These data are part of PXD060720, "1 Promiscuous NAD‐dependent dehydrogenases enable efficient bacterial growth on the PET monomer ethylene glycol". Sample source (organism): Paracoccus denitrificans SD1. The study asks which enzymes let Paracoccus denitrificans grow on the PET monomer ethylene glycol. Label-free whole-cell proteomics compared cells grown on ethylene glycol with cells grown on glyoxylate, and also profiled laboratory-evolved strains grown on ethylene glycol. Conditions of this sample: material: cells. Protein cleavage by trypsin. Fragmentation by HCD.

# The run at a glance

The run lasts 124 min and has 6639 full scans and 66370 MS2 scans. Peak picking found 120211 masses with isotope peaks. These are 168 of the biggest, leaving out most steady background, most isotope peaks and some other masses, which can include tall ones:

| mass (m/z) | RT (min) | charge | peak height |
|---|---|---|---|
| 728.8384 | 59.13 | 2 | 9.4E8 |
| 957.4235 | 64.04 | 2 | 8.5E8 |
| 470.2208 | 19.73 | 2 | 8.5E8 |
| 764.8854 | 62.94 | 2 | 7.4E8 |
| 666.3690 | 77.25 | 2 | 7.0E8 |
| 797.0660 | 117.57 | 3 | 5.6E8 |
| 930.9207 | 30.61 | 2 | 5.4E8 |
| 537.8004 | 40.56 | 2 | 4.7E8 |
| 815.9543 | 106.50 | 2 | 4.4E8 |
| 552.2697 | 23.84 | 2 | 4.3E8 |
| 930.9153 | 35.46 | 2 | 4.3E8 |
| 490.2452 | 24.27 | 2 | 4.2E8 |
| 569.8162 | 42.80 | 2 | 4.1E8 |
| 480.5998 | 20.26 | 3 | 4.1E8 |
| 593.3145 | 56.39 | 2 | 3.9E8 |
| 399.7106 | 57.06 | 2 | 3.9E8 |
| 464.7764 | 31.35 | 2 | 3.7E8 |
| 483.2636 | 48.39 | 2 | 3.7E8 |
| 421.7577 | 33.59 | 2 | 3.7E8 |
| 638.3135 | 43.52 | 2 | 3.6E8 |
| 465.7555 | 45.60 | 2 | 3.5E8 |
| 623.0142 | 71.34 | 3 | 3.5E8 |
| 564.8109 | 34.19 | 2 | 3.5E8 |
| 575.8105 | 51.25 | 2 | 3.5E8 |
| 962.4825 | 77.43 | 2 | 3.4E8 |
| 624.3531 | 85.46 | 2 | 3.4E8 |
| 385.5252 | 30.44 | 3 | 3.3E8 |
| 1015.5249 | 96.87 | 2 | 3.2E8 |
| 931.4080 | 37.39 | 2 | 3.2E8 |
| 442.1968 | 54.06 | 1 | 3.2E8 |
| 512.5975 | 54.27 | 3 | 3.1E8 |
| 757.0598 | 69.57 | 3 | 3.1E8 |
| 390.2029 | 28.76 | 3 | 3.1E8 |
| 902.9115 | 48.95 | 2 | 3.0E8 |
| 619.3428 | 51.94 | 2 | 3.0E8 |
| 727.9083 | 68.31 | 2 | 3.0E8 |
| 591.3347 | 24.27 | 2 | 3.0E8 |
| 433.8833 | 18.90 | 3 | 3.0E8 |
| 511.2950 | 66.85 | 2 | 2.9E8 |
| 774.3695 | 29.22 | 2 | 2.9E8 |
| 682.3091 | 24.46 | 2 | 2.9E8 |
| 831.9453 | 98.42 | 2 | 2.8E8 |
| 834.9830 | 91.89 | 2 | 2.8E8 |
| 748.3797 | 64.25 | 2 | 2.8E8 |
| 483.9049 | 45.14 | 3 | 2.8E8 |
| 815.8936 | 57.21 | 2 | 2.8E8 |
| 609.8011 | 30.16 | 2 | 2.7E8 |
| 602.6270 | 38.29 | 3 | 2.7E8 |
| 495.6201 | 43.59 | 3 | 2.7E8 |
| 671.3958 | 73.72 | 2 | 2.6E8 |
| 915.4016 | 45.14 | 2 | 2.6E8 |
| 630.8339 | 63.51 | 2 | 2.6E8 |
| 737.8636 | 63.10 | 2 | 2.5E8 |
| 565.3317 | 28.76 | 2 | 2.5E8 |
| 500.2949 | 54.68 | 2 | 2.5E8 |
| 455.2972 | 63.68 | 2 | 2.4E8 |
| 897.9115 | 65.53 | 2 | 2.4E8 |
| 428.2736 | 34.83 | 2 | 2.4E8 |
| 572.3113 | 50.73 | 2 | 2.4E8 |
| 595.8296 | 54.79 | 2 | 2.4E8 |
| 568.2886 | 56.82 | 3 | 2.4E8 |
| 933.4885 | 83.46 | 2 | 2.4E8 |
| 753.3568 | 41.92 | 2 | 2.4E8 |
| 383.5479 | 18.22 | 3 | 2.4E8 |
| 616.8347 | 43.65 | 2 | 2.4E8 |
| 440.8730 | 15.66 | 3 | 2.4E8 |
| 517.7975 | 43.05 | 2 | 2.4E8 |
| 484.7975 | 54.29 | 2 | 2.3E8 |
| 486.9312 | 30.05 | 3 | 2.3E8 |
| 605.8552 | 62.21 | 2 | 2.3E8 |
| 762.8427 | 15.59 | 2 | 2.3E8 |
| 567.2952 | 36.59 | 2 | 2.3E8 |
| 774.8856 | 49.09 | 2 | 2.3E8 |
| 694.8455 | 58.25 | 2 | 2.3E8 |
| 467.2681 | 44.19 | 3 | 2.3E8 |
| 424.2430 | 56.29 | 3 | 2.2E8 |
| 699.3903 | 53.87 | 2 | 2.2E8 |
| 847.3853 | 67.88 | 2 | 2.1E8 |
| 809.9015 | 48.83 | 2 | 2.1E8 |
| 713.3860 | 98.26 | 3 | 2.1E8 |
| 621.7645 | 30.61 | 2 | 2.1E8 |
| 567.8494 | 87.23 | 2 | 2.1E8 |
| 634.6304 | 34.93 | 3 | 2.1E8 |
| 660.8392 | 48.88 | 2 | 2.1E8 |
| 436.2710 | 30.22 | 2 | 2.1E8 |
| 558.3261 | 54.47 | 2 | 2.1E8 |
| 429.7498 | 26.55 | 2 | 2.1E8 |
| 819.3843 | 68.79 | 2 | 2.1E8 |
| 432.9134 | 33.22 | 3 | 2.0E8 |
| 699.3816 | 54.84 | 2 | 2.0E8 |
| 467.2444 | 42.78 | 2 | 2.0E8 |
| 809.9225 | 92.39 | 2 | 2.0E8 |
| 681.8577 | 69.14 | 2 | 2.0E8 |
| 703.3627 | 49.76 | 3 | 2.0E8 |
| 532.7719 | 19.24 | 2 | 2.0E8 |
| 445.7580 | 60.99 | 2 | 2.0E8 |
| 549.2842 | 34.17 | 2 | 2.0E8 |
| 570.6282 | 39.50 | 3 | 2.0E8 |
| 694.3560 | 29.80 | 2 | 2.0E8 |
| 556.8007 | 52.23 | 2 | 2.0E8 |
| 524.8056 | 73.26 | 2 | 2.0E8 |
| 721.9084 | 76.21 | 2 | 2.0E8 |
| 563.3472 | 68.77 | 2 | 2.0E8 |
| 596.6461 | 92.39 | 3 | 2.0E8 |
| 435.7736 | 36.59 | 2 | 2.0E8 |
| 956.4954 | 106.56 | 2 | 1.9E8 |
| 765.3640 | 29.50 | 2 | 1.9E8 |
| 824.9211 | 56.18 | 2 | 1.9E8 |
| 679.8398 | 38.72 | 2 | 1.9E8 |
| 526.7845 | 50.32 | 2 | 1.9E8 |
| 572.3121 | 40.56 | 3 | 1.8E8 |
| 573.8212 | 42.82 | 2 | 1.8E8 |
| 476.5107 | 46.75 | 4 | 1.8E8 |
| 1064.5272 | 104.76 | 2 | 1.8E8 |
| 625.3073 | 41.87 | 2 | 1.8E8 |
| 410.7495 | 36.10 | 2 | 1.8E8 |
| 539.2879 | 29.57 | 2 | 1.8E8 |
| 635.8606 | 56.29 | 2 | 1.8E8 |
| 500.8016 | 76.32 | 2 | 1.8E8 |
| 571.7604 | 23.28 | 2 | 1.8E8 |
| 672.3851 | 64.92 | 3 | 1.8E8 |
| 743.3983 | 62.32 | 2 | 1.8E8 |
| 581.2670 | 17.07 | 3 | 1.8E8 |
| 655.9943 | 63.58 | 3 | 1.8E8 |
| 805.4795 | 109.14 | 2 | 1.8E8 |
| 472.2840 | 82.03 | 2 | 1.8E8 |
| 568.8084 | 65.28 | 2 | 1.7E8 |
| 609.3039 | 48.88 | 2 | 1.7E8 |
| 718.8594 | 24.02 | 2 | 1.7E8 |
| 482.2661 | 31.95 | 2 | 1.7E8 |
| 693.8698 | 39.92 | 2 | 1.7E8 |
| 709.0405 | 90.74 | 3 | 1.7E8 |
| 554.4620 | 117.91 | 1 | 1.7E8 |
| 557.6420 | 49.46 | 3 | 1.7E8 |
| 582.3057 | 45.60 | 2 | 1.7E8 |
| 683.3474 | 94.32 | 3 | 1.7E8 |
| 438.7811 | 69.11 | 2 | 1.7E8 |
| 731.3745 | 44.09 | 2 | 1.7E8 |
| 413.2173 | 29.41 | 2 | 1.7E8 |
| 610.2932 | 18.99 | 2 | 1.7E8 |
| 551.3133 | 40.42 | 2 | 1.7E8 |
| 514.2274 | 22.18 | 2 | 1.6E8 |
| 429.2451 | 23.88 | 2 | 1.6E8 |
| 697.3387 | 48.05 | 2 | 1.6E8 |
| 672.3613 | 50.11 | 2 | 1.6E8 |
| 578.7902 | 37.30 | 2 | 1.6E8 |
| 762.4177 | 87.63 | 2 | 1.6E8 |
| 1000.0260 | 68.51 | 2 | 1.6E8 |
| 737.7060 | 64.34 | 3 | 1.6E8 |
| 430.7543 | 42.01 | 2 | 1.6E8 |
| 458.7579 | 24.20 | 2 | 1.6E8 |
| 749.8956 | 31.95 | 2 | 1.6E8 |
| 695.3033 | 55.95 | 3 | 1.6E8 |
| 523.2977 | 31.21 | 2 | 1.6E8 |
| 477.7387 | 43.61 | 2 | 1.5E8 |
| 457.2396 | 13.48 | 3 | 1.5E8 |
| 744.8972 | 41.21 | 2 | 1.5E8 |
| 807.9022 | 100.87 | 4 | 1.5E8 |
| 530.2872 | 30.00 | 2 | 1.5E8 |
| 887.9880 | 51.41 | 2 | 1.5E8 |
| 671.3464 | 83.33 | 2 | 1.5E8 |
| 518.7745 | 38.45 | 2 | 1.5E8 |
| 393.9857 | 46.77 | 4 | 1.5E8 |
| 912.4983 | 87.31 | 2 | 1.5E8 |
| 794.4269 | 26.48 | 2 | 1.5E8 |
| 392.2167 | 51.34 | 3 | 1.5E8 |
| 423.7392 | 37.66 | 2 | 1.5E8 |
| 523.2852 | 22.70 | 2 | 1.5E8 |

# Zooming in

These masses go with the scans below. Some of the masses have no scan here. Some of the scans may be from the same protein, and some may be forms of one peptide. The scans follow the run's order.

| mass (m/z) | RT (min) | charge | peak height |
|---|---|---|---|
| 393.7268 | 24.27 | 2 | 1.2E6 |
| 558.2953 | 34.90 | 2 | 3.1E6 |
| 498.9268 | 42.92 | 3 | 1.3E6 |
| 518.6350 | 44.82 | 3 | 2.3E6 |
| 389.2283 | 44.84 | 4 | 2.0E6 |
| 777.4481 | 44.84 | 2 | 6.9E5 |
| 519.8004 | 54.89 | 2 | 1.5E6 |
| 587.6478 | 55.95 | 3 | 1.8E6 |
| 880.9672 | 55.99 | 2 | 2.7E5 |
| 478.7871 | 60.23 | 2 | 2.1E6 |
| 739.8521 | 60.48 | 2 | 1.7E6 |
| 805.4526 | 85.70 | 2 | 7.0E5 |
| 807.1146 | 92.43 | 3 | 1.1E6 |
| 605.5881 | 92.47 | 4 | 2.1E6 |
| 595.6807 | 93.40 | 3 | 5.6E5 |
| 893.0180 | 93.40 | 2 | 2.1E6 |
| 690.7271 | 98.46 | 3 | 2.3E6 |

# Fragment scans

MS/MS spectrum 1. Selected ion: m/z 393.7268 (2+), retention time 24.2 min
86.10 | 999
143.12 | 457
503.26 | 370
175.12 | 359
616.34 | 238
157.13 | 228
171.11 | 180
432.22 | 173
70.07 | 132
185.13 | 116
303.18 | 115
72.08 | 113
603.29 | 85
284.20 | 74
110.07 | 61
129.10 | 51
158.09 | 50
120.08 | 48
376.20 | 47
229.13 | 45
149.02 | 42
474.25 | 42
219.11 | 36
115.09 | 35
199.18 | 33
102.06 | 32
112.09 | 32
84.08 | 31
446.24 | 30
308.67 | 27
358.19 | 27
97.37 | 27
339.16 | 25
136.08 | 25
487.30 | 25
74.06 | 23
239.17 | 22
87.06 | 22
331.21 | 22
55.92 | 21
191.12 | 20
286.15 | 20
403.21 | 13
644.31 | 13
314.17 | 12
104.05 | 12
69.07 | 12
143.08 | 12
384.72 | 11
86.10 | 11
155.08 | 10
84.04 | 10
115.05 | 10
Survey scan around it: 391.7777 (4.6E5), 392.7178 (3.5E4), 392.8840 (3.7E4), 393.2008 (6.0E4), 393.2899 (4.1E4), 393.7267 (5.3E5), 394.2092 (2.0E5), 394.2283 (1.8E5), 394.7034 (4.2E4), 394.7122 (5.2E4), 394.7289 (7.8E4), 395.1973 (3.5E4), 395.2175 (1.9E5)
Peaks accounted for:
mz,ion
175.12,y(1) +R
303.18,y(3) +GA
432.22,y(4) +E
503.26,y(5) +A
616.34,y(6) +L
308.67,y(6) 2+
171.11,b(2) +GL
284.20,b(3) +L
158.09,y(1)-NH3
229.13,y(2)-NH3
286.15,y(3)-NH3
143.12,a(2)
384.72,precursor-H2O 2+
157.13,LA-CO internal
185.13,LA internal
314.17,LAE internal
84.04,imm. E-H2O
86.10,imm. L/I
102.06,imm. E
112.09,imm. R-NH3
Rank 1: GLLAEGAR
Match confidence: 99%

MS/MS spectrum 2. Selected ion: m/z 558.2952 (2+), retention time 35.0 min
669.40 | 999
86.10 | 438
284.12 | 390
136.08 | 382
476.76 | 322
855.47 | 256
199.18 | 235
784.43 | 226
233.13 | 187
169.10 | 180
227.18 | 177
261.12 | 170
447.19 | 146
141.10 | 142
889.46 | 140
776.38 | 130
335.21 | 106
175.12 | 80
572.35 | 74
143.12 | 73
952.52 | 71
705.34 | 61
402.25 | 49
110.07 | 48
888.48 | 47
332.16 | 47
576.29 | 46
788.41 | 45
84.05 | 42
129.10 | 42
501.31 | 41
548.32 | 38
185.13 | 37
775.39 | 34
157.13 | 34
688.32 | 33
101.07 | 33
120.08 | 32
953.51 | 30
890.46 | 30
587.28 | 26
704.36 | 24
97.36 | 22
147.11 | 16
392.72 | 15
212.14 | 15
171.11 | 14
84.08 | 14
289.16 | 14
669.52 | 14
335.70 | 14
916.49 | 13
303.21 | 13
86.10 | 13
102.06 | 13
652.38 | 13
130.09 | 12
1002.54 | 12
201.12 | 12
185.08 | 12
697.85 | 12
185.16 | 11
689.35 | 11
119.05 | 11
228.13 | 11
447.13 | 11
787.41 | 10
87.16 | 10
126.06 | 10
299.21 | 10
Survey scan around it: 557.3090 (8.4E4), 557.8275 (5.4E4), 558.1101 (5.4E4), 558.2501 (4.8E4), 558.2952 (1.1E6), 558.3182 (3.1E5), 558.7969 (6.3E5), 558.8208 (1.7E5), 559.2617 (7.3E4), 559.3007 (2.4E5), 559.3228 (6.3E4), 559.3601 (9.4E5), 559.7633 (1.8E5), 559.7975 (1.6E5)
Peaks accounted for:
mz,ion
175.12,y(1) +R
289.16,y(2) +N
402.25,y(3) +L
501.31,y(4) +V
572.35,y(5) +A
669.40,y(6) +P
335.21,y(6) 2+
784.43,y(7) +D
392.72,y(7) 2+
855.47,y(8) +A
952.52,y(9) +P
476.76,y(9) 2+
261.12,b(2) +YP
332.16,b(3) +A
447.19,b(4) +D
652.38,y(6)-NH3
233.13,a(2)
141.10,PA-CO internal
143.12,AV-CO internal
169.10,PA internal
171.11,AV internal
228.13,LN internal
284.12,PAD internal
86.10,imm. L/I
136.08,imm. Y
Rank 1: YPADPAVLNR
Match confidence: 99%

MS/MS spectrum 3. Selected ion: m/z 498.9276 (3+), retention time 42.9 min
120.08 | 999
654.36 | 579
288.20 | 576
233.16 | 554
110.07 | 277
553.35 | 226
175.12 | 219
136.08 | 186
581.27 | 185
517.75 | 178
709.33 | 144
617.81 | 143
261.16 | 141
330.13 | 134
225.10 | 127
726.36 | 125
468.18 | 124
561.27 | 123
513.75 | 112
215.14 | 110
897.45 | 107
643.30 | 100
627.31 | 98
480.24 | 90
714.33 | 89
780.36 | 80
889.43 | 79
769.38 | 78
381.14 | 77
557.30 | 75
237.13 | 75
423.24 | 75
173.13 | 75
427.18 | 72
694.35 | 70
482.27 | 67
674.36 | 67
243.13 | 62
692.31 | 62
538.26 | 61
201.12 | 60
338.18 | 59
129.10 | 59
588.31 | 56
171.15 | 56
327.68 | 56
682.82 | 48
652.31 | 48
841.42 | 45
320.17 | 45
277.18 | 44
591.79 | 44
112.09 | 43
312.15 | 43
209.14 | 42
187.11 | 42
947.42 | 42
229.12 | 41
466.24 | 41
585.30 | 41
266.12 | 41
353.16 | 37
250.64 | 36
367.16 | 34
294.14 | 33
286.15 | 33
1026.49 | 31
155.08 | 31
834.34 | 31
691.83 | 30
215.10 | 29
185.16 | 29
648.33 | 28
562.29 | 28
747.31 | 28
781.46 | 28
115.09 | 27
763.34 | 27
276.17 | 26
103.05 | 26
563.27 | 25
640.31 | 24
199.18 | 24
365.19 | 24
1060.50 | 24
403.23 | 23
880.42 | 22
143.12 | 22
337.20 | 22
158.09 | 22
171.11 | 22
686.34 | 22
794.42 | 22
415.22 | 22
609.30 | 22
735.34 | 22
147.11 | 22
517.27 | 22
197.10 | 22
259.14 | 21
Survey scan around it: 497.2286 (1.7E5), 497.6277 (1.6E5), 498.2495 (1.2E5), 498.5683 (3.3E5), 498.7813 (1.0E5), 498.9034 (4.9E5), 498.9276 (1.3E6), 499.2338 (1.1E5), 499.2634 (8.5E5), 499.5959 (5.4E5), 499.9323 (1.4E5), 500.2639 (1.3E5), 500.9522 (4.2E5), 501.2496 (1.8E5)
Peaks accounted for:
mz,ion
175.12,y(1) +R
288.20,y(2) +I
403.23,y(3) +D
250.64,y(4) 2+ +P
557.30,y(5) +G
654.36,y(6) +P
327.68,y(6) 2+
769.38,y(7) +D
897.45,y(8) +Q
517.75,y(9) 2+ +H
561.27,y(10) 2+ +S
617.81,y(11) 2+ +I
674.36,y(12) 2+ +L
261.16,b(2) +FL
841.42,b(7)
158.09,y(1)-NH3
482.27,y(4)-H2O
880.42,y(8)-NH3
609.30,y(11)-NH3 2+
538.26,b(10)-NH3 2+
233.16,a(2)
155.08,PG internal
173.13,IS-CO internal
197.10,SH-CO internal
201.12,IS internal
225.10,SH internal
229.12,DI internal
266.12,HQ internal
320.17,ISH-H2O internal
338.18,ISH internal
353.16,SHQ internal
367.16,DPGP internal
466.24,ISHQ internal
468.18,SHQD internal
110.07,imm. H
112.09,imm. R-NH3
120.08,imm. F
Rank 1: FLISHQDPGPDIR
Match confidence: 99%

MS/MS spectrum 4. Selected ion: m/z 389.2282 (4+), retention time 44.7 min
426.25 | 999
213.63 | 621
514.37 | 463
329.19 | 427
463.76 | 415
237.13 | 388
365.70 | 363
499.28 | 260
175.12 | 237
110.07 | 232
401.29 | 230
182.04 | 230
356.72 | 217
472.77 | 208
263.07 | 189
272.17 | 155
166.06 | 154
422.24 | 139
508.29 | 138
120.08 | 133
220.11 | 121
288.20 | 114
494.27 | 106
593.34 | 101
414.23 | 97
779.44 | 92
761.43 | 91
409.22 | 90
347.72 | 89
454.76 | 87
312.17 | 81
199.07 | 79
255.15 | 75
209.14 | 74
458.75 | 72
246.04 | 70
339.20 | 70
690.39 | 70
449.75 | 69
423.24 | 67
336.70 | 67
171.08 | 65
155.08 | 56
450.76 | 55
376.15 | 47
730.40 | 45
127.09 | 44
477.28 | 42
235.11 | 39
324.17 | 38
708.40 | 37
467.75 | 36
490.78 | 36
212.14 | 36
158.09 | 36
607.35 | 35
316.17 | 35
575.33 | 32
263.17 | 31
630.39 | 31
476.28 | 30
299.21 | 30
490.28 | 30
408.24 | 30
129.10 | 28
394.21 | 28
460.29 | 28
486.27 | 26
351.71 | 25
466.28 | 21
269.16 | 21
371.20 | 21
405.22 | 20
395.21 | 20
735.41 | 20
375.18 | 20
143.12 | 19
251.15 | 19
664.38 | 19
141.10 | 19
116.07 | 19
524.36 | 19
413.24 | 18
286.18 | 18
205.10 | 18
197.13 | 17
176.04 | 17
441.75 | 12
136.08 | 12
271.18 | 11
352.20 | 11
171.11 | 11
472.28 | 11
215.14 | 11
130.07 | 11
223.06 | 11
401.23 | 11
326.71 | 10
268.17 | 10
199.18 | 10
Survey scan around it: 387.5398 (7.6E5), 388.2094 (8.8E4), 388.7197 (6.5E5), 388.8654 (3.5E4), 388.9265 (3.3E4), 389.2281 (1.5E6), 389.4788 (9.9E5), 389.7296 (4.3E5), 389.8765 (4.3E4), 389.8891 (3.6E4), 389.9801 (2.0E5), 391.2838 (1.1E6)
Peaks accounted for:
mz,ion
175.12,y(1) +R
272.17,y(2) +P
329.19,y(3) +G
426.25,y(4) +P
213.63,y(4) 2+
237.13,b(2) +VH
324.17,b(3) +S
395.21,b(4) +A
494.27,b(5) +V
593.34,b(6) +V
730.40,b(7) +H
365.70,b(7) 2+
422.24,b(8) 2+ +L
472.77,b(9) 2+ +T
508.29,b(10) 2+ +A
690.39,b(14) 2+
158.09,y(1)-NH3
255.15,y(2)-NH3
312.17,y(3)-NH3
409.22,y(4)-NH3
472.28,y(9)-H2O 2+
607.35,y(12)-NH3 2+
575.33,b(6)-H2O
413.24,b(8)-H2O 2+
463.76,b(9)-H2O 2+
499.28,b(10)-H2O 2+
209.14,a(2)
466.28,a(5)
127.09,PG-CO internal
143.12,AV-CO internal
155.08,PG internal
171.11,AV internal
197.13,LT-H2O internal
215.14,LT internal
251.15,HL internal
268.17,LPG internal
286.18,LTA internal
339.20,ALPG internal
423.24,HLTA internal
110.07,imm. H
Rank 1: VHSAVVHLTALPGPR
Match confidence: 99%

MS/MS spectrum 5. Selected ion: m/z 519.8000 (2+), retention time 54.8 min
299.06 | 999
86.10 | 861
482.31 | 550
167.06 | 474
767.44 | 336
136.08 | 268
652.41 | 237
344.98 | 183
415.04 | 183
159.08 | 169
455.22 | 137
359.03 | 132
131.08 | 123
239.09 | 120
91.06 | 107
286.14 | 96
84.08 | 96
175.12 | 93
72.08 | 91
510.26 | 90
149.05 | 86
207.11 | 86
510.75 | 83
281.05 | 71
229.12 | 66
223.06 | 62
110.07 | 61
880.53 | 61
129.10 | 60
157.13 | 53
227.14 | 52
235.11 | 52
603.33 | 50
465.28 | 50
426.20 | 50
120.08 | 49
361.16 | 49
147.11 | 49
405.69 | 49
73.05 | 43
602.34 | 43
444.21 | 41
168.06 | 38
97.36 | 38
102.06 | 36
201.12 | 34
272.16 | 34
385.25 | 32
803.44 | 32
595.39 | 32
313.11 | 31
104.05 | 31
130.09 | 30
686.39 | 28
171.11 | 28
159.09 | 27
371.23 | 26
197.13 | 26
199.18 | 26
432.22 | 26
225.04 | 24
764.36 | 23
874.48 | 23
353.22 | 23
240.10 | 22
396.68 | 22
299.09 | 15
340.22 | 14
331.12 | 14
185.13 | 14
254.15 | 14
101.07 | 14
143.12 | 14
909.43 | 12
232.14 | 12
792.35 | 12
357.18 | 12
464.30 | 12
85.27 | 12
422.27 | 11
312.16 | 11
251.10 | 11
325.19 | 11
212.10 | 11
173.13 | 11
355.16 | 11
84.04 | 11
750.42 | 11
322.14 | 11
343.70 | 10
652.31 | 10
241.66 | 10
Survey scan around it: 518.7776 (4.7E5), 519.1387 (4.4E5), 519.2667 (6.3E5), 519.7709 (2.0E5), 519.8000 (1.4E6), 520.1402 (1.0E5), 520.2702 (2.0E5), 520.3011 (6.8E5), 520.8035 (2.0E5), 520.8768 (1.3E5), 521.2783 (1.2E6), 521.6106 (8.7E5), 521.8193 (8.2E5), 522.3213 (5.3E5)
Peaks accounted for:
mz,ion
175.12,y(1) +R
385.25,y(3) +PL
482.31,y(4) +P
595.39,y(5) +L
652.41,y(6) +G
767.44,y(7) +D
880.53,y(8) +I
159.08,b(2) +SA
272.16,b(3) +I
444.21,b(5) +DG
464.30,y(4)-H2O
465.28,y(4)-NH3
750.42,y(7)-NH3
254.15,b(3)-H2O
426.20,b(5)-H2O
131.08,a(2)
286.14,IDG internal
357.18,AIDG internal
86.10,imm. L/I
Rank 1: SAIDGLPPLR
Match confidence: 99%

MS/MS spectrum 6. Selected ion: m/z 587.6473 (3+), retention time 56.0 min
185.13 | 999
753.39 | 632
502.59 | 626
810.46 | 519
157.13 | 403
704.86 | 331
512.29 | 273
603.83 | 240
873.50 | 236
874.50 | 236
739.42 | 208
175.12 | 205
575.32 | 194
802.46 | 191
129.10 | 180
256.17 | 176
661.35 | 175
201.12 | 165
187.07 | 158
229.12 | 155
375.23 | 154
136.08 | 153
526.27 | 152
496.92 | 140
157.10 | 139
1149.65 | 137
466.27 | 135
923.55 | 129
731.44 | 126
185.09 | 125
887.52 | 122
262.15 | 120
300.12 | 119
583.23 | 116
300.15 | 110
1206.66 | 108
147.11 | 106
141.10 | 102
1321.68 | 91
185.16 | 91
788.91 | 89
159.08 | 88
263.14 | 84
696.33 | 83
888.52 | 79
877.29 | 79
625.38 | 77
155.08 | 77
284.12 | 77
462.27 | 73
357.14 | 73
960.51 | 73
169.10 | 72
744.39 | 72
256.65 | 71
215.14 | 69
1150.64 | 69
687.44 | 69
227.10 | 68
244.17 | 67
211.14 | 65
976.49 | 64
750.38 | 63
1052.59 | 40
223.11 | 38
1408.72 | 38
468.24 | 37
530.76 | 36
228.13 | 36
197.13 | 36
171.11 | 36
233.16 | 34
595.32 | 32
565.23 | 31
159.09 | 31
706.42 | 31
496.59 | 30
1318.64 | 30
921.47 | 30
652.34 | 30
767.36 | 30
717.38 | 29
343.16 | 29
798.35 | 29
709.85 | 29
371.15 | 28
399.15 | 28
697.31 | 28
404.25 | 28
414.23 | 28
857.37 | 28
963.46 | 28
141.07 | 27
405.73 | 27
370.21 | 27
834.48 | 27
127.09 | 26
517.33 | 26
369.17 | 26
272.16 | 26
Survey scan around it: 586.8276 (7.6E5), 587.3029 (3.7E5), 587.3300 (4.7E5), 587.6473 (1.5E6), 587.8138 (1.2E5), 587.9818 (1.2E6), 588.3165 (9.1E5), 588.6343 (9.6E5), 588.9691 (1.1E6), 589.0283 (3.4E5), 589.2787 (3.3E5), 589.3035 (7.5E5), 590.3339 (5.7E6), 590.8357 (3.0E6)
Peaks accounted for:
mz,ion
175.12,y(1) +R
262.15,y(2) +S
375.23,y(3) +L
512.29,y(4) +H
256.65,y(4) 2+
625.38,y(5) +L
739.42,y(6) +N
370.21,y(6) 2+
810.46,y(7) +A
405.73,y(7) 2+
923.55,y(8) +I
462.27,y(8) 2+
1052.59,y(9) +E
1149.65,y(10) +P
575.32,y(10) 2+
1206.66,y(11) +G
603.83,y(11) 2+
1321.68,y(12) +D
661.35,y(12) 2+
1408.72,y(13) +S
704.86,y(13) 2+
753.39,y(14) 2+ +P
502.59,y(14) 3+
788.91,y(15) 2+ +A
526.27,y(15) 3+
185.13,b(2) +LA
256.17,b(3) +A
595.32,y(11)-NH3 2+
652.34,y(12)-H2O 2+
744.39,y(14)-H2O 2+
157.13,a(2)
127.09,GP-CO internal
141.10,AP-CO internal
155.08,GP internal
157.10,PS-CO internal
169.10,AP internal
185.09,PS internal
201.12,LS internal
227.10,PE internal
228.13,NL internal
284.12,GPE internal
300.12,PSD internal
357.14,PSDG internal
371.15,APSD internal
399.15,DGPE internal
Rank 1: LAAPSDGPEIANLHLSR
Match confidence: 99%

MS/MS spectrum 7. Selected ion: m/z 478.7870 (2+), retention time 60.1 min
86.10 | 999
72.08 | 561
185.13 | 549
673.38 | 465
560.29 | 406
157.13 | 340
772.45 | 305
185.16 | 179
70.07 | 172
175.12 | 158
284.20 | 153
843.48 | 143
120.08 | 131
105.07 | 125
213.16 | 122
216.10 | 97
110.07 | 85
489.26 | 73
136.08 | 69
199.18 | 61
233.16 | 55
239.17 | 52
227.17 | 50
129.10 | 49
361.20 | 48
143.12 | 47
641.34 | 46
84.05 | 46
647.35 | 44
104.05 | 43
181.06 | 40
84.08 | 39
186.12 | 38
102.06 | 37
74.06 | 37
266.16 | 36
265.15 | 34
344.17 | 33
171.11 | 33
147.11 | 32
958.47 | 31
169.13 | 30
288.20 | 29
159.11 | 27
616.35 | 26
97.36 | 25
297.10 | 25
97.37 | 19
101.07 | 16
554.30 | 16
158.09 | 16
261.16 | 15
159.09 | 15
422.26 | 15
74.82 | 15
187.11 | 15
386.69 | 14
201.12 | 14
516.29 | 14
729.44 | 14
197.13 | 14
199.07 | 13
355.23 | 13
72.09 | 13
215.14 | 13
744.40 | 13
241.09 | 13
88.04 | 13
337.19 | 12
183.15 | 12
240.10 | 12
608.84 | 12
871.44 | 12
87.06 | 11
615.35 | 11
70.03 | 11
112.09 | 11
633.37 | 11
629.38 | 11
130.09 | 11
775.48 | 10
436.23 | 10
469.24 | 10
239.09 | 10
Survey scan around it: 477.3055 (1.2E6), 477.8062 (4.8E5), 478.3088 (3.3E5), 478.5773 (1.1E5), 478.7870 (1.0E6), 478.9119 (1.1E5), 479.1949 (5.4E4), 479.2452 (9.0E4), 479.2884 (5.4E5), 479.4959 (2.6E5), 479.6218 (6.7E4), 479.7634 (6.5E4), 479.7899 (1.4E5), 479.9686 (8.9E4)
Peaks accounted for:
mz,ion
175.12,y(1) +R
361.20,y(2) +W
489.26,y(3) +Q
560.29,y(4) +A
673.38,y(5) +L
337.19,y(5) 2+
772.45,y(6) +V
843.48,y(7) +A
185.13,b(2) +LA
284.20,b(3) +V
158.09,y(1)-NH3
344.17,y(2)-NH3
157.13,a(2)
143.12,AV-CO internal
171.11,AV internal
185.16,VL-CO internal
213.16,VL internal
355.23,AVLA internal
72.08,imm. V
84.05,imm. Q-NH3
86.10,imm. L/I
101.07,imm. Q
112.09,imm. R-NH3
159.09,imm. W
Rank 1: LAVLAQWR
Match confidence: 99%

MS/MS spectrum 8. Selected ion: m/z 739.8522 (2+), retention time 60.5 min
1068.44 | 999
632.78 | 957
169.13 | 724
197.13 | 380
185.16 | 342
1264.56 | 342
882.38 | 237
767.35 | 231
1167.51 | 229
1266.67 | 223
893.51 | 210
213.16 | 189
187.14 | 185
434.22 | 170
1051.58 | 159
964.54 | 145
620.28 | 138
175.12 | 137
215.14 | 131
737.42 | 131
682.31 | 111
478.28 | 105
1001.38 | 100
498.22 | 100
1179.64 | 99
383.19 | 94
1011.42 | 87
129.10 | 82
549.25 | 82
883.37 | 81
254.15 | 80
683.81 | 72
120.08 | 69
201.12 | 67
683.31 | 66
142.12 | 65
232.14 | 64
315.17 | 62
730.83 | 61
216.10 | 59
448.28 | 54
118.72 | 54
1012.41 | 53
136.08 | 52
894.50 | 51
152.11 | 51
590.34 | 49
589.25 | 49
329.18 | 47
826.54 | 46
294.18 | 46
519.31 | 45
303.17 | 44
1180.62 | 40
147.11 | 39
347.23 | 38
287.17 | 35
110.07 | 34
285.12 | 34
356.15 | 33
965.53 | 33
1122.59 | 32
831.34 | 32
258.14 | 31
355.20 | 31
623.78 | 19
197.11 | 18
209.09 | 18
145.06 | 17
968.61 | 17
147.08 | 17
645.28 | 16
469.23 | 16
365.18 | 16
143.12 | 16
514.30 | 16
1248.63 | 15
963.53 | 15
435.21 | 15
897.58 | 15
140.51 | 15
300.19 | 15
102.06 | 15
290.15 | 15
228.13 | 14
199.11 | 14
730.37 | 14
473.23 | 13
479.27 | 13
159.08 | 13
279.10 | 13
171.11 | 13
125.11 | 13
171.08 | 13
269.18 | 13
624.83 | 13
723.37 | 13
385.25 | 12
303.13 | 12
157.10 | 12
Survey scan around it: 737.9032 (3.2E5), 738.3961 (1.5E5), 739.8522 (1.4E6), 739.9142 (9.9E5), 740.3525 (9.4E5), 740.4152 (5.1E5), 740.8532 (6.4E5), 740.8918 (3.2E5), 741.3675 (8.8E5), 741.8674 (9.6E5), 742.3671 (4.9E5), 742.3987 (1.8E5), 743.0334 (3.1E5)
Peaks accounted for:
mz,ion
175.12,y(1) +R
232.14,y(2) +G
303.17,y(3) +A
434.22,y(4) +M
549.25,y(5) +D
620.28,y(6) +A
767.35,y(7) +F
882.38,y(8) +D
1011.42,y(9) +E
1068.44,y(10) +G
1167.51,y(11) +V
1264.56,y(12) +P
632.78,y(12) 2+
683.31,y(13) 2+ +T
215.14,b(2) +LT
623.78,y(12)-H2O 2+
197.13,b(2)-H2O
294.18,b(3)-H2O
187.14,a(2)
129.10,VG-CO internal
157.10,VG internal
171.11,TP-CO internal
199.11,TP internal
254.15,PVG internal
355.20,TPVG internal
383.19,PVGE internal
498.22,PVGED internal
645.28,PVGEDF internal
102.06,imm. E
120.08,imm. F
683.81,y(13) 2+ M+1
Rank 1: LTPVGEDFADMAGR
Match confidence: 99%

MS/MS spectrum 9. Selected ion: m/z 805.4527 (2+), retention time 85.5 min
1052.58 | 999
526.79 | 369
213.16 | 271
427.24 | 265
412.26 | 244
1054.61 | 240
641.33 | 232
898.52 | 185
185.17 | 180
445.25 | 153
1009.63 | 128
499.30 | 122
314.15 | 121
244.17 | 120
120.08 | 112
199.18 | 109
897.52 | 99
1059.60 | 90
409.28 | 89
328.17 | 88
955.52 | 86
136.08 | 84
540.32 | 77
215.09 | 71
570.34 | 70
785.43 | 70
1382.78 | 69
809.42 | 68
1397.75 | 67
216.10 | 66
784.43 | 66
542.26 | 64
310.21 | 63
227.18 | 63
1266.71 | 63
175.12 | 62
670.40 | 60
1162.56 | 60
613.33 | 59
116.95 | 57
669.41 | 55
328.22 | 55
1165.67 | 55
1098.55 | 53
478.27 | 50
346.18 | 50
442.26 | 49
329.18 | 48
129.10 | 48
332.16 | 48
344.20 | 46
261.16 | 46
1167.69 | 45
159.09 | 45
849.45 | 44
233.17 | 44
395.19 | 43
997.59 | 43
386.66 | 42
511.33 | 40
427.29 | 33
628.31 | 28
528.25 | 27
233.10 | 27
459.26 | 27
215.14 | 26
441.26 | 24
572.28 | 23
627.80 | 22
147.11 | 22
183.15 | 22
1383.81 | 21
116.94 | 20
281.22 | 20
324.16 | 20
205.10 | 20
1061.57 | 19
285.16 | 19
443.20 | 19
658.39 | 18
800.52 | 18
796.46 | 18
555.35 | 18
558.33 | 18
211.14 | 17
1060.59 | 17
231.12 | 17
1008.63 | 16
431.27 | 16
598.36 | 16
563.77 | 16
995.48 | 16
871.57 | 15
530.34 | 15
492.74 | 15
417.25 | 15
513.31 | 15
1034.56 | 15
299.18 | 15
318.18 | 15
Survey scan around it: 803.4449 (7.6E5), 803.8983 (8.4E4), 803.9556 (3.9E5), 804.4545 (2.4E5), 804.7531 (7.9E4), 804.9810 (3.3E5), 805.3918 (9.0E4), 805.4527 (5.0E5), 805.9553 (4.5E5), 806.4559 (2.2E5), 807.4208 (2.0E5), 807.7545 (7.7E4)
Peaks accounted for:
mz,ion
147.11,y(1) +K
244.17,y(2) +P
412.26,y(4) +PA
511.33,y(5) +V
658.39,y(6) +F
955.52,y(9) +PEA
478.27,y(9) 2+
1052.58,y(10) +P
526.79,y(10) 2+
1165.67,y(11) +L
1266.71,y(12) +T
1397.75,y(13) +M
213.16,b(2) +IV
344.20,b(3) +M
445.25,b(4) +T
558.33,b(5) +L
129.10,y(1)-H2O
1034.56,y(10)-H2O
427.24,b(4)-H2O
540.32,b(5)-H2O
185.17,a(2)
417.25,a(4)
530.34,a(5)
796.46,precursor-H2O 2+
183.15,LP-CO internal
205.10,MT-CO internal
211.14,LP internal
215.09,MT-H2O internal
215.14,TL internal
231.12,VM internal
233.10,MT internal
314.15,VMT-H2O internal
318.18,AFV internal
324.16,PPE internal
328.17,MTL-H2O internal
332.16,VMT internal
346.18,MTL internal
395.19,PPEA internal
542.26,PPEAF internal
641.33,PPEAFV internal
120.08,imm. F
Rank 1: IVMTLPPEAFVPAPK
Match confidence: 99%
Probably mixed in: IITNLGVLDVAPGGLR, charge 2, m/z 804.48; its peaks: y(1) 175.12, b(2) 227.18, b(3) 328.22, b(4) 442.26, y(5) 499.30, b(5) 555.35, y(6) 570.34, y(7) 669.41, y(8) 784.43, y(9) 897.52

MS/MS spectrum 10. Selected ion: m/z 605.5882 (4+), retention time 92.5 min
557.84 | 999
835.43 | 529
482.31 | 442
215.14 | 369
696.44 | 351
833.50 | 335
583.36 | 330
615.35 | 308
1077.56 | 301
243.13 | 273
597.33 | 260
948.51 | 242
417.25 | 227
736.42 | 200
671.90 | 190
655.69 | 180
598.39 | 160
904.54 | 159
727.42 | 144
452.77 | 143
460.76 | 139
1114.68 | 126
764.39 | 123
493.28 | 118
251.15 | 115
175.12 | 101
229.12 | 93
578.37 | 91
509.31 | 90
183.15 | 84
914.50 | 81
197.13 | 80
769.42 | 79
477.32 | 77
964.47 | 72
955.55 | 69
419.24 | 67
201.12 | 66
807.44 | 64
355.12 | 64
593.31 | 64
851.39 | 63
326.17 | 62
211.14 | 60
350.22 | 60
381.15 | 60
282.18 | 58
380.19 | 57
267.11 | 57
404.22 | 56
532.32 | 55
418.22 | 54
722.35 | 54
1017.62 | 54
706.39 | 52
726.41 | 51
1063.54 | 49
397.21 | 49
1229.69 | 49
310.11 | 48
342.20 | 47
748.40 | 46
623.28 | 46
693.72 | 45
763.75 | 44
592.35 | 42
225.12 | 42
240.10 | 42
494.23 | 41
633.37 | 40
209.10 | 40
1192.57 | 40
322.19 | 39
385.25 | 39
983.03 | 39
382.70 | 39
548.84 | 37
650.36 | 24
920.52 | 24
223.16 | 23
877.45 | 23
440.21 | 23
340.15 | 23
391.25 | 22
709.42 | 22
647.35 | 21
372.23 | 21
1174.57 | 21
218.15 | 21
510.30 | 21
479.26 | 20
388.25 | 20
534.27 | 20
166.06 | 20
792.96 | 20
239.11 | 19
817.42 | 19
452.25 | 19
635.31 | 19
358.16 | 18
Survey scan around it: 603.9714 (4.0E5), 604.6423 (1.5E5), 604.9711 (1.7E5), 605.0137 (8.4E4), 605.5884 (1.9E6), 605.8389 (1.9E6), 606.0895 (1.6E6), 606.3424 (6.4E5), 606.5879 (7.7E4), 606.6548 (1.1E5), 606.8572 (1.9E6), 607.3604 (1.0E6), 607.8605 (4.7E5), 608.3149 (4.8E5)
Peaks accounted for:
mz,ion
175.12,y(1) +R
385.25,y(3) +PI
482.31,y(4) +P
583.36,y(5) +T
696.44,y(6) +L
833.50,y(7) +H
417.25,y(7) 2+
904.54,y(8) +A
452.77,y(8) 2+
1017.62,y(9) +L
509.31,y(9) 2+
1114.68,y(10) +P
557.84,y(10) 2+
372.23,y(10) 3+
1229.69,y(11) +D
615.35,y(11) 2+
671.90,y(12) 2+ +I
736.42,y(13) 2+ +E
792.96,y(14) 2+ +L
914.50,y(17) 2+ +GDA
983.03,y(18) 2+ +H
655.69,y(18) 3+
726.41,y(20) 3+ +VI
769.42,y(21) 3+ +E
243.13,b(2) +LE
342.20,b(3) +V
592.35,b(5) +IH
764.39,b(7) +GD
382.70,b(7) 2+
835.43,b(8) +A
418.22,b(8) 2+
948.51,b(9) +L
1077.56,b(10) +E
548.84,y(10)-H2O 2+
727.42,y(13)-H2O 2+
225.12,b(2)-H2O
817.42,b(8)-H2O
215.14,a(2)
807.44,a(8)
920.52,a(9)
183.15,PL-CO internal
201.12,EV-CO internal
209.10,AH internal
211.14,PL internal
223.16,IH-CO internal
229.12,EV internal
251.15,IH internal
282.18,PLA internal
310.11,HGD internal
322.19,LAH internal
326.17,IDP internal
340.15,EID-H2O internal
350.22,VIH internal
358.16,EID internal
381.15,HGDA internal
397.21,DPLA internal
479.26,EVIH internal
532.32,PLAHL internal
633.37,PLAHLT internal
Rank 1: LEVIHGDALEIDPLAHLTPPIR
Match confidence: 99%

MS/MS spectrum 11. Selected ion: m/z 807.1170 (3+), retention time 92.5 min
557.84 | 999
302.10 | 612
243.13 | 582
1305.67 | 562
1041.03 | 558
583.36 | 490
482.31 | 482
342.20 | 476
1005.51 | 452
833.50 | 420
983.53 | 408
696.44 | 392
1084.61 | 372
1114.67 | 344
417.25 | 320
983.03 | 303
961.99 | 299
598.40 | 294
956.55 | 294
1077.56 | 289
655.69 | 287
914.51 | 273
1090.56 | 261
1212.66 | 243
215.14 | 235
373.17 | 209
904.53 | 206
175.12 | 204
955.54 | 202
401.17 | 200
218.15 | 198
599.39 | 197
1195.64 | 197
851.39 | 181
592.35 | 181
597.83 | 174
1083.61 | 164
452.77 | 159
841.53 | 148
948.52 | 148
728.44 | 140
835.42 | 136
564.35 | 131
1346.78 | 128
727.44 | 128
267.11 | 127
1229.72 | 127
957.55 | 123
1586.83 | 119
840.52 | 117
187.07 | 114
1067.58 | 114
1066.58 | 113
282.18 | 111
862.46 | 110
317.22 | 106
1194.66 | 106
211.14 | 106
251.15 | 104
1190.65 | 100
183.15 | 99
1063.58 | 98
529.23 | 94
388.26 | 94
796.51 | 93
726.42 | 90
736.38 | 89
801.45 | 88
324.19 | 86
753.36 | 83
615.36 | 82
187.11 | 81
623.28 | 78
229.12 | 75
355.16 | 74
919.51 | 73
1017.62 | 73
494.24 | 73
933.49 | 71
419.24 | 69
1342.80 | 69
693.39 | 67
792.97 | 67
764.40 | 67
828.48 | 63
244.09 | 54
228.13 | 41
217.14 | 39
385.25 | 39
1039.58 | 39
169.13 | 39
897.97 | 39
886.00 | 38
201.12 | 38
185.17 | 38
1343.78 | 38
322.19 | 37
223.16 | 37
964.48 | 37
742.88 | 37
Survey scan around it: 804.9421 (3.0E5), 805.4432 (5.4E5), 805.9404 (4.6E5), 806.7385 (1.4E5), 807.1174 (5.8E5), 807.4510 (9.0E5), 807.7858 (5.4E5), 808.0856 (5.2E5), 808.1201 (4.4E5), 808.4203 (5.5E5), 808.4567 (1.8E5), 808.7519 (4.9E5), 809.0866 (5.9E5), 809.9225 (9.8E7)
Same neutral mass as scan 10, at another charge and at about the same time. The peaks in common include that scan's y(8) 2+, y(9), y(10), y(10) 2+, y(11) 2+, y(14) 2+, y(17) 2+ and y(18) 2+.
Peaks accounted for:
mz,ion
175.12,y(1) +R
385.25,y(3) +PI
482.31,y(4) +P
583.36,y(5) +T
696.44,y(6) +L
833.50,y(7) +H
417.25,y(7) 2+
904.53,y(8) +A
452.77,y(8) 2+
1017.62,y(9) +L
1114.67,y(10) +P
557.84,y(10) 2+
1229.72,y(11) +D
615.36,y(11) 2+
1342.80,y(12) +I
792.97,y(14) 2+ +LE
828.48,y(15) 2+ +A
886.00,y(16) 2+ +D
914.51,y(17) 2+ +G
983.03,y(18) 2+ +H
1039.58,y(19) 2+ +I
243.13,b(2) +LE
342.20,b(3) +V
592.35,b(5) +IH
764.40,b(7) +GD
835.42,b(8) +A
948.52,b(9) +L
1077.56,b(10) +E
1190.65,b(11) +I
1305.67,b(12) +D
1586.83,b(15) +PLA
862.46,b(16) 2+ +H
1066.58,b(20) 2+
1212.66,y(11)-NH3
324.19,b(3)-H2O
215.14,a(2)
564.35,a(5)
801.45,precursor-NH3 3+
183.15,PL-CO internal
187.07,DA internal
201.12,EV-CO internal
211.14,PL internal
223.16,IH-CO internal
229.12,EV internal
244.09,GDA internal
251.15,IH internal
282.18,PLA internal
322.19,LAH internal
419.24,PLAH internal
983.53,y(18) 2+ M+1
Rank 1: LEVIHGDALEIDPLAHLTPPIR
Match confidence: 99%

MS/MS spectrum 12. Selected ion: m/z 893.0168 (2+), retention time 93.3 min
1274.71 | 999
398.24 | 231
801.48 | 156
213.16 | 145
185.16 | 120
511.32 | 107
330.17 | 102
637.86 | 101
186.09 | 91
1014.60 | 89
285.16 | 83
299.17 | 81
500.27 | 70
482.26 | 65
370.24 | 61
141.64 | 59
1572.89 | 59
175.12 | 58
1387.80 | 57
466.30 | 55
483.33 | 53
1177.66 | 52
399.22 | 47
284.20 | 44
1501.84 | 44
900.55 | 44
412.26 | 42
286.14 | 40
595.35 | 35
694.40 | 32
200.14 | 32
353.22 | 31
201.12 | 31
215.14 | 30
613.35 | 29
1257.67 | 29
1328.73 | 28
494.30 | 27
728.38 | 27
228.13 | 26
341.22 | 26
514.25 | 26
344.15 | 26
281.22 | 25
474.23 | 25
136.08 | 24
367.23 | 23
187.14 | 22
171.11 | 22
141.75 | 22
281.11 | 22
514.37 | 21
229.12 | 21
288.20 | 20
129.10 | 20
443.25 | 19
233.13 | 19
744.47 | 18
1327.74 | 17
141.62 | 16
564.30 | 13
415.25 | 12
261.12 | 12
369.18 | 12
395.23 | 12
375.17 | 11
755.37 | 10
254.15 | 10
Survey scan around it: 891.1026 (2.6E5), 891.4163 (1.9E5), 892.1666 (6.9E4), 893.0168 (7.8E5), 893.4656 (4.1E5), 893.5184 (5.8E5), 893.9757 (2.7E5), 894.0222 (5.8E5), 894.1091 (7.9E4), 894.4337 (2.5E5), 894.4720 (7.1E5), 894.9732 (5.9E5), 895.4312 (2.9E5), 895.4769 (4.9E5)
Peaks accounted for:
mz,ion
175.12,y(1) +R
288.20,y(2) +I
514.37,y(4) +LL
744.47,y(6) +TE
801.48,y(7) +G
900.55,y(8) +V
1014.60,y(9) +N
1177.66,y(10) +Y
1274.71,y(11) +P
637.86,y(11) 2+
1387.80,y(12) +L
694.40,y(12) 2+
1501.84,y(13) +N
1572.89,y(14) +A
213.16,b(2) +IV
284.20,b(3) +A
398.24,b(4) +N
511.32,b(5) +L
1257.67,y(11)-NH3
494.30,b(5)-NH3
185.16,a(2)
370.24,a(4)
483.33,a(5)
171.11,VA internal
186.09,AN internal
200.14,NL-CO internal
228.13,NL internal
233.13,PY-CO internal
261.12,PY internal
285.16,VAN internal
299.17,ANL internal
375.17,PYN internal
474.23,PYNV internal
136.08,imm. Y
Rank 1: IVANLPYNVGTELLIR
Match confidence: 99%

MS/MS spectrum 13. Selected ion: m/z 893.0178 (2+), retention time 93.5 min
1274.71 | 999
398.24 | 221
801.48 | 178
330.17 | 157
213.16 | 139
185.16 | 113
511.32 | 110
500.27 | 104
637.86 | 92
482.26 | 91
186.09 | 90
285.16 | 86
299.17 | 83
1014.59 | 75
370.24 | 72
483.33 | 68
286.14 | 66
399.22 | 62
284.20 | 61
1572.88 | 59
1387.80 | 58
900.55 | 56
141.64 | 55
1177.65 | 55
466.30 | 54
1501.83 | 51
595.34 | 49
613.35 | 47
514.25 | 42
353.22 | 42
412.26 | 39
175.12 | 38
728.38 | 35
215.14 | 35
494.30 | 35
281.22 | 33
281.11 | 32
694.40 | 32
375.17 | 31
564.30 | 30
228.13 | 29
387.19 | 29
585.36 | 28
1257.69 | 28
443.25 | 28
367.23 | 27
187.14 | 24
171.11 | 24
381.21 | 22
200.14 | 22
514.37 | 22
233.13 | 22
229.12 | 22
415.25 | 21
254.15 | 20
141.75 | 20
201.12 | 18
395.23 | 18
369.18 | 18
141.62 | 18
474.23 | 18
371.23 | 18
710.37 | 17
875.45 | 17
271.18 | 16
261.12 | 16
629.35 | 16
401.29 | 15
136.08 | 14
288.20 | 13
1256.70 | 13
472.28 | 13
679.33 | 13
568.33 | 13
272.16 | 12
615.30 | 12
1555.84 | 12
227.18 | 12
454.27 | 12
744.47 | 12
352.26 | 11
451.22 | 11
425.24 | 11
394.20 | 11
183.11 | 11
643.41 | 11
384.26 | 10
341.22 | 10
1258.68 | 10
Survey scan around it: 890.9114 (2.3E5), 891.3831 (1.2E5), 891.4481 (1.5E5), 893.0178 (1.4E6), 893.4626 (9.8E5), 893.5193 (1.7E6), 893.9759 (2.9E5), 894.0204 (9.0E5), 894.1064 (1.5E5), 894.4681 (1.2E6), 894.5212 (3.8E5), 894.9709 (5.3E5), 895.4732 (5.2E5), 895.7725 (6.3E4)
The same precursor as scan 12 and at about the same time. Recurring here: that scan's y(9), y(10), y(11), y(11) 2+, y(12), y(12) 2+, y(13) and y(14).
Peaks accounted for:
mz,ion
175.12,y(1) +R
288.20,y(2) +I
401.29,y(3) +L
514.37,y(4) +L
643.41,y(5) +E
744.47,y(6) +T
801.48,y(7) +G
900.55,y(8) +V
1014.59,y(9) +N
1177.65,y(10) +Y
1274.71,y(11) +P
637.86,y(11) 2+
1387.80,y(12) +L
694.40,y(12) 2+
1501.83,y(13) +N
1572.88,y(14) +A
213.16,b(2) +IV
284.20,b(3) +A
398.24,b(4) +N
511.32,b(5) +L
271.18,y(2)-NH3
384.26,y(3)-NH3
1256.70,y(11)-H2O
1257.69,y(11)-NH3
629.35,y(11)-NH3 2+
1555.84,y(14)-NH3
381.21,b(4)-NH3
494.30,b(5)-NH3
185.16,a(2)
370.24,a(4)
483.33,a(5)
171.11,VA internal
186.09,AN internal
200.14,NL-CO internal
227.18,LL internal
228.13,NL internal
233.13,PY-CO internal
261.12,PY internal
285.16,VAN internal
299.17,ANL internal
375.17,PYN internal
387.19,VGTE internal
474.23,PYNV internal
136.08,imm. Y
Rank 1: IVANLPYNVGTELLIR
Match confidence: 99%

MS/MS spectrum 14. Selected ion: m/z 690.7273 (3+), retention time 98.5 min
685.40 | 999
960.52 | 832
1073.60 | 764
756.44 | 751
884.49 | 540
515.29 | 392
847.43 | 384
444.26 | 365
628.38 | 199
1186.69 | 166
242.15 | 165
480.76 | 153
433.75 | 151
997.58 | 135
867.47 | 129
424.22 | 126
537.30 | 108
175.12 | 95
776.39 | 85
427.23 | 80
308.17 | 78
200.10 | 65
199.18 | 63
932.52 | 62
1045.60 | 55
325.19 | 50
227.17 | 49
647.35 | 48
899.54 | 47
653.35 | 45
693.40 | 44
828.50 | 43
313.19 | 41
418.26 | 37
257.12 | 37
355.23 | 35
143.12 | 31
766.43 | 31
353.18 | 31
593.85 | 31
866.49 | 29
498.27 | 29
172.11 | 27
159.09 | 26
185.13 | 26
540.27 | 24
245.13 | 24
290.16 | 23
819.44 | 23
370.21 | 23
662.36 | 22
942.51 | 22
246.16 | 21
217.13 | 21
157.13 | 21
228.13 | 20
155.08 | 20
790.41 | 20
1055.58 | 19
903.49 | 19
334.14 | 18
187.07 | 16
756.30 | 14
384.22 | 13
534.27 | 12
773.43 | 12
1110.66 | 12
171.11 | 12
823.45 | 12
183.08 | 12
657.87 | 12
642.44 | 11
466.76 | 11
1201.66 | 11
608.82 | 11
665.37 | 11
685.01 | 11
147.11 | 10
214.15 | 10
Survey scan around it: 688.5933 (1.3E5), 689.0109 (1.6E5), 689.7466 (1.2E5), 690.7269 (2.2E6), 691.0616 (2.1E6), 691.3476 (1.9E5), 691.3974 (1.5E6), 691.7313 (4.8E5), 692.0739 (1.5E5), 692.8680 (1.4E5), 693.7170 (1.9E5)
Peaks accounted for:
mz,ion
175.12,y(1) +R
246.16,y(2) +A
444.26,y(4) +PT
515.29,y(5) +A
628.38,y(6) +I
685.40,y(7) +G
756.44,y(8) +A
884.49,y(9) +Q
997.58,y(10) +I
1110.66,y(11) +L
171.11,b(2) +GL
308.17,b(3) +H
534.27,b(5) +PE
647.35,b(6) +I
776.39,b(7) +E
847.43,b(8) +A
424.22,b(8) 2+
960.52,b(9) +L
480.76,b(9) 2+
1073.60,b(10) +L
537.30,b(10) 2+
1186.69,b(11) +I
593.85,b(11) 2+
657.87,b(12) 2+ +Q
693.40,b(13) 2+ +A
427.23,y(4)-NH3
498.27,y(5)-NH3
370.21,y(8)-NH3 2+
866.49,y(9)-H2O
867.47,y(9)-NH3
433.75,y(9)-H2O 2+
290.16,b(3)-H2O
942.51,b(9)-H2O
1055.58,b(10)-H2O
143.12,a(2)
932.52,a(9)
1045.60,a(10)
157.13,AL-CO internal
172.11,QA-CO internal
185.13,AL internal
199.18,LL-CO internal
200.10,QA internal
214.15,IQ-CO internal
227.17,LL internal
242.15,IQ internal
257.12,QAG internal
313.19,IQA internal
355.23,LIQ internal
540.27,PEIEA internal
653.35,PEIEAL internal
Rank 1: GLHPEIEALLIQAGIAPTAR
Match confidence: 99%

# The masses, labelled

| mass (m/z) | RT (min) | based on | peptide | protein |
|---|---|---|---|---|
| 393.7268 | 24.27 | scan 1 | GLLAEGAR | rsmA |
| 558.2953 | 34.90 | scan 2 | YPADPAVLNR | rsmA |
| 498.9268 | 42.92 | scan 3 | FLISHQDPGPDIR | Transcriptional regulator, LysR family (A1AYD0) |
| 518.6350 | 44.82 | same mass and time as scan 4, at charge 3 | VHSAVVHLTALPGPR | rsmA |
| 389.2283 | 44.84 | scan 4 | VHSAVVHLTALPGPR | rsmA |
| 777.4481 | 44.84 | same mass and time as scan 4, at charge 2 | VHSAVVHLTALPGPR | rsmA |
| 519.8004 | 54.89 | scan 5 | SAIDGLPPLR | rsmA |
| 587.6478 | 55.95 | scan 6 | LAAPSDGPEIANLHLSR | Transcriptional regulator, LysR family (A1AYD0) |
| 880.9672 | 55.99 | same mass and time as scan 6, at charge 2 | LAAPSDGPEIANLHLSR | Transcriptional regulator, LysR family (A1AYD0) |
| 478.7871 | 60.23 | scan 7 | LAVLAQWR | rsmA |
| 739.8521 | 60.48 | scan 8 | LTPVGEDFADMAGR | Transcriptional regulator, LysR family (A1AYD0) |
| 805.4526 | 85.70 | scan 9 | IVMTLPPEAFVPAPK | rsmA |
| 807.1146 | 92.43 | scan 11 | LEVIHGDALEIDPLAHLTPPIR | rsmA |
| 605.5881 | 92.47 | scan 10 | LEVIHGDALEIDPLAHLTPPIR | rsmA |
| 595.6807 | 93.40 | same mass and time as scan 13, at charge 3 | IVANLPYNVGTELLIR | rsmA |
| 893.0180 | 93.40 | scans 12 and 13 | IVANLPYNVGTELLIR | rsmA |
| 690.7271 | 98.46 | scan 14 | GLHPEIEALLIQAGIAPTAR | rsmA |

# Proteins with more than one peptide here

- Scans 1, 2, 4, 5, 7, 9, 10, 11, 12, 13 and 14: 9 peptides of Ribosomal RNA small subunit methyltransferase A (rsmA, A1B0G4). These scans cover residues 2-11, 64-71, 97-134, 172-179, 184-223 and 242-261 of its 282 residues.
- Scans 3, 6 and 8: 3 peptides of Transcriptional regulator, LysR family (Pden_0157, A1AYD0). These scans cover residues 57-70, 192-204 and 211-227 of its 295 residues.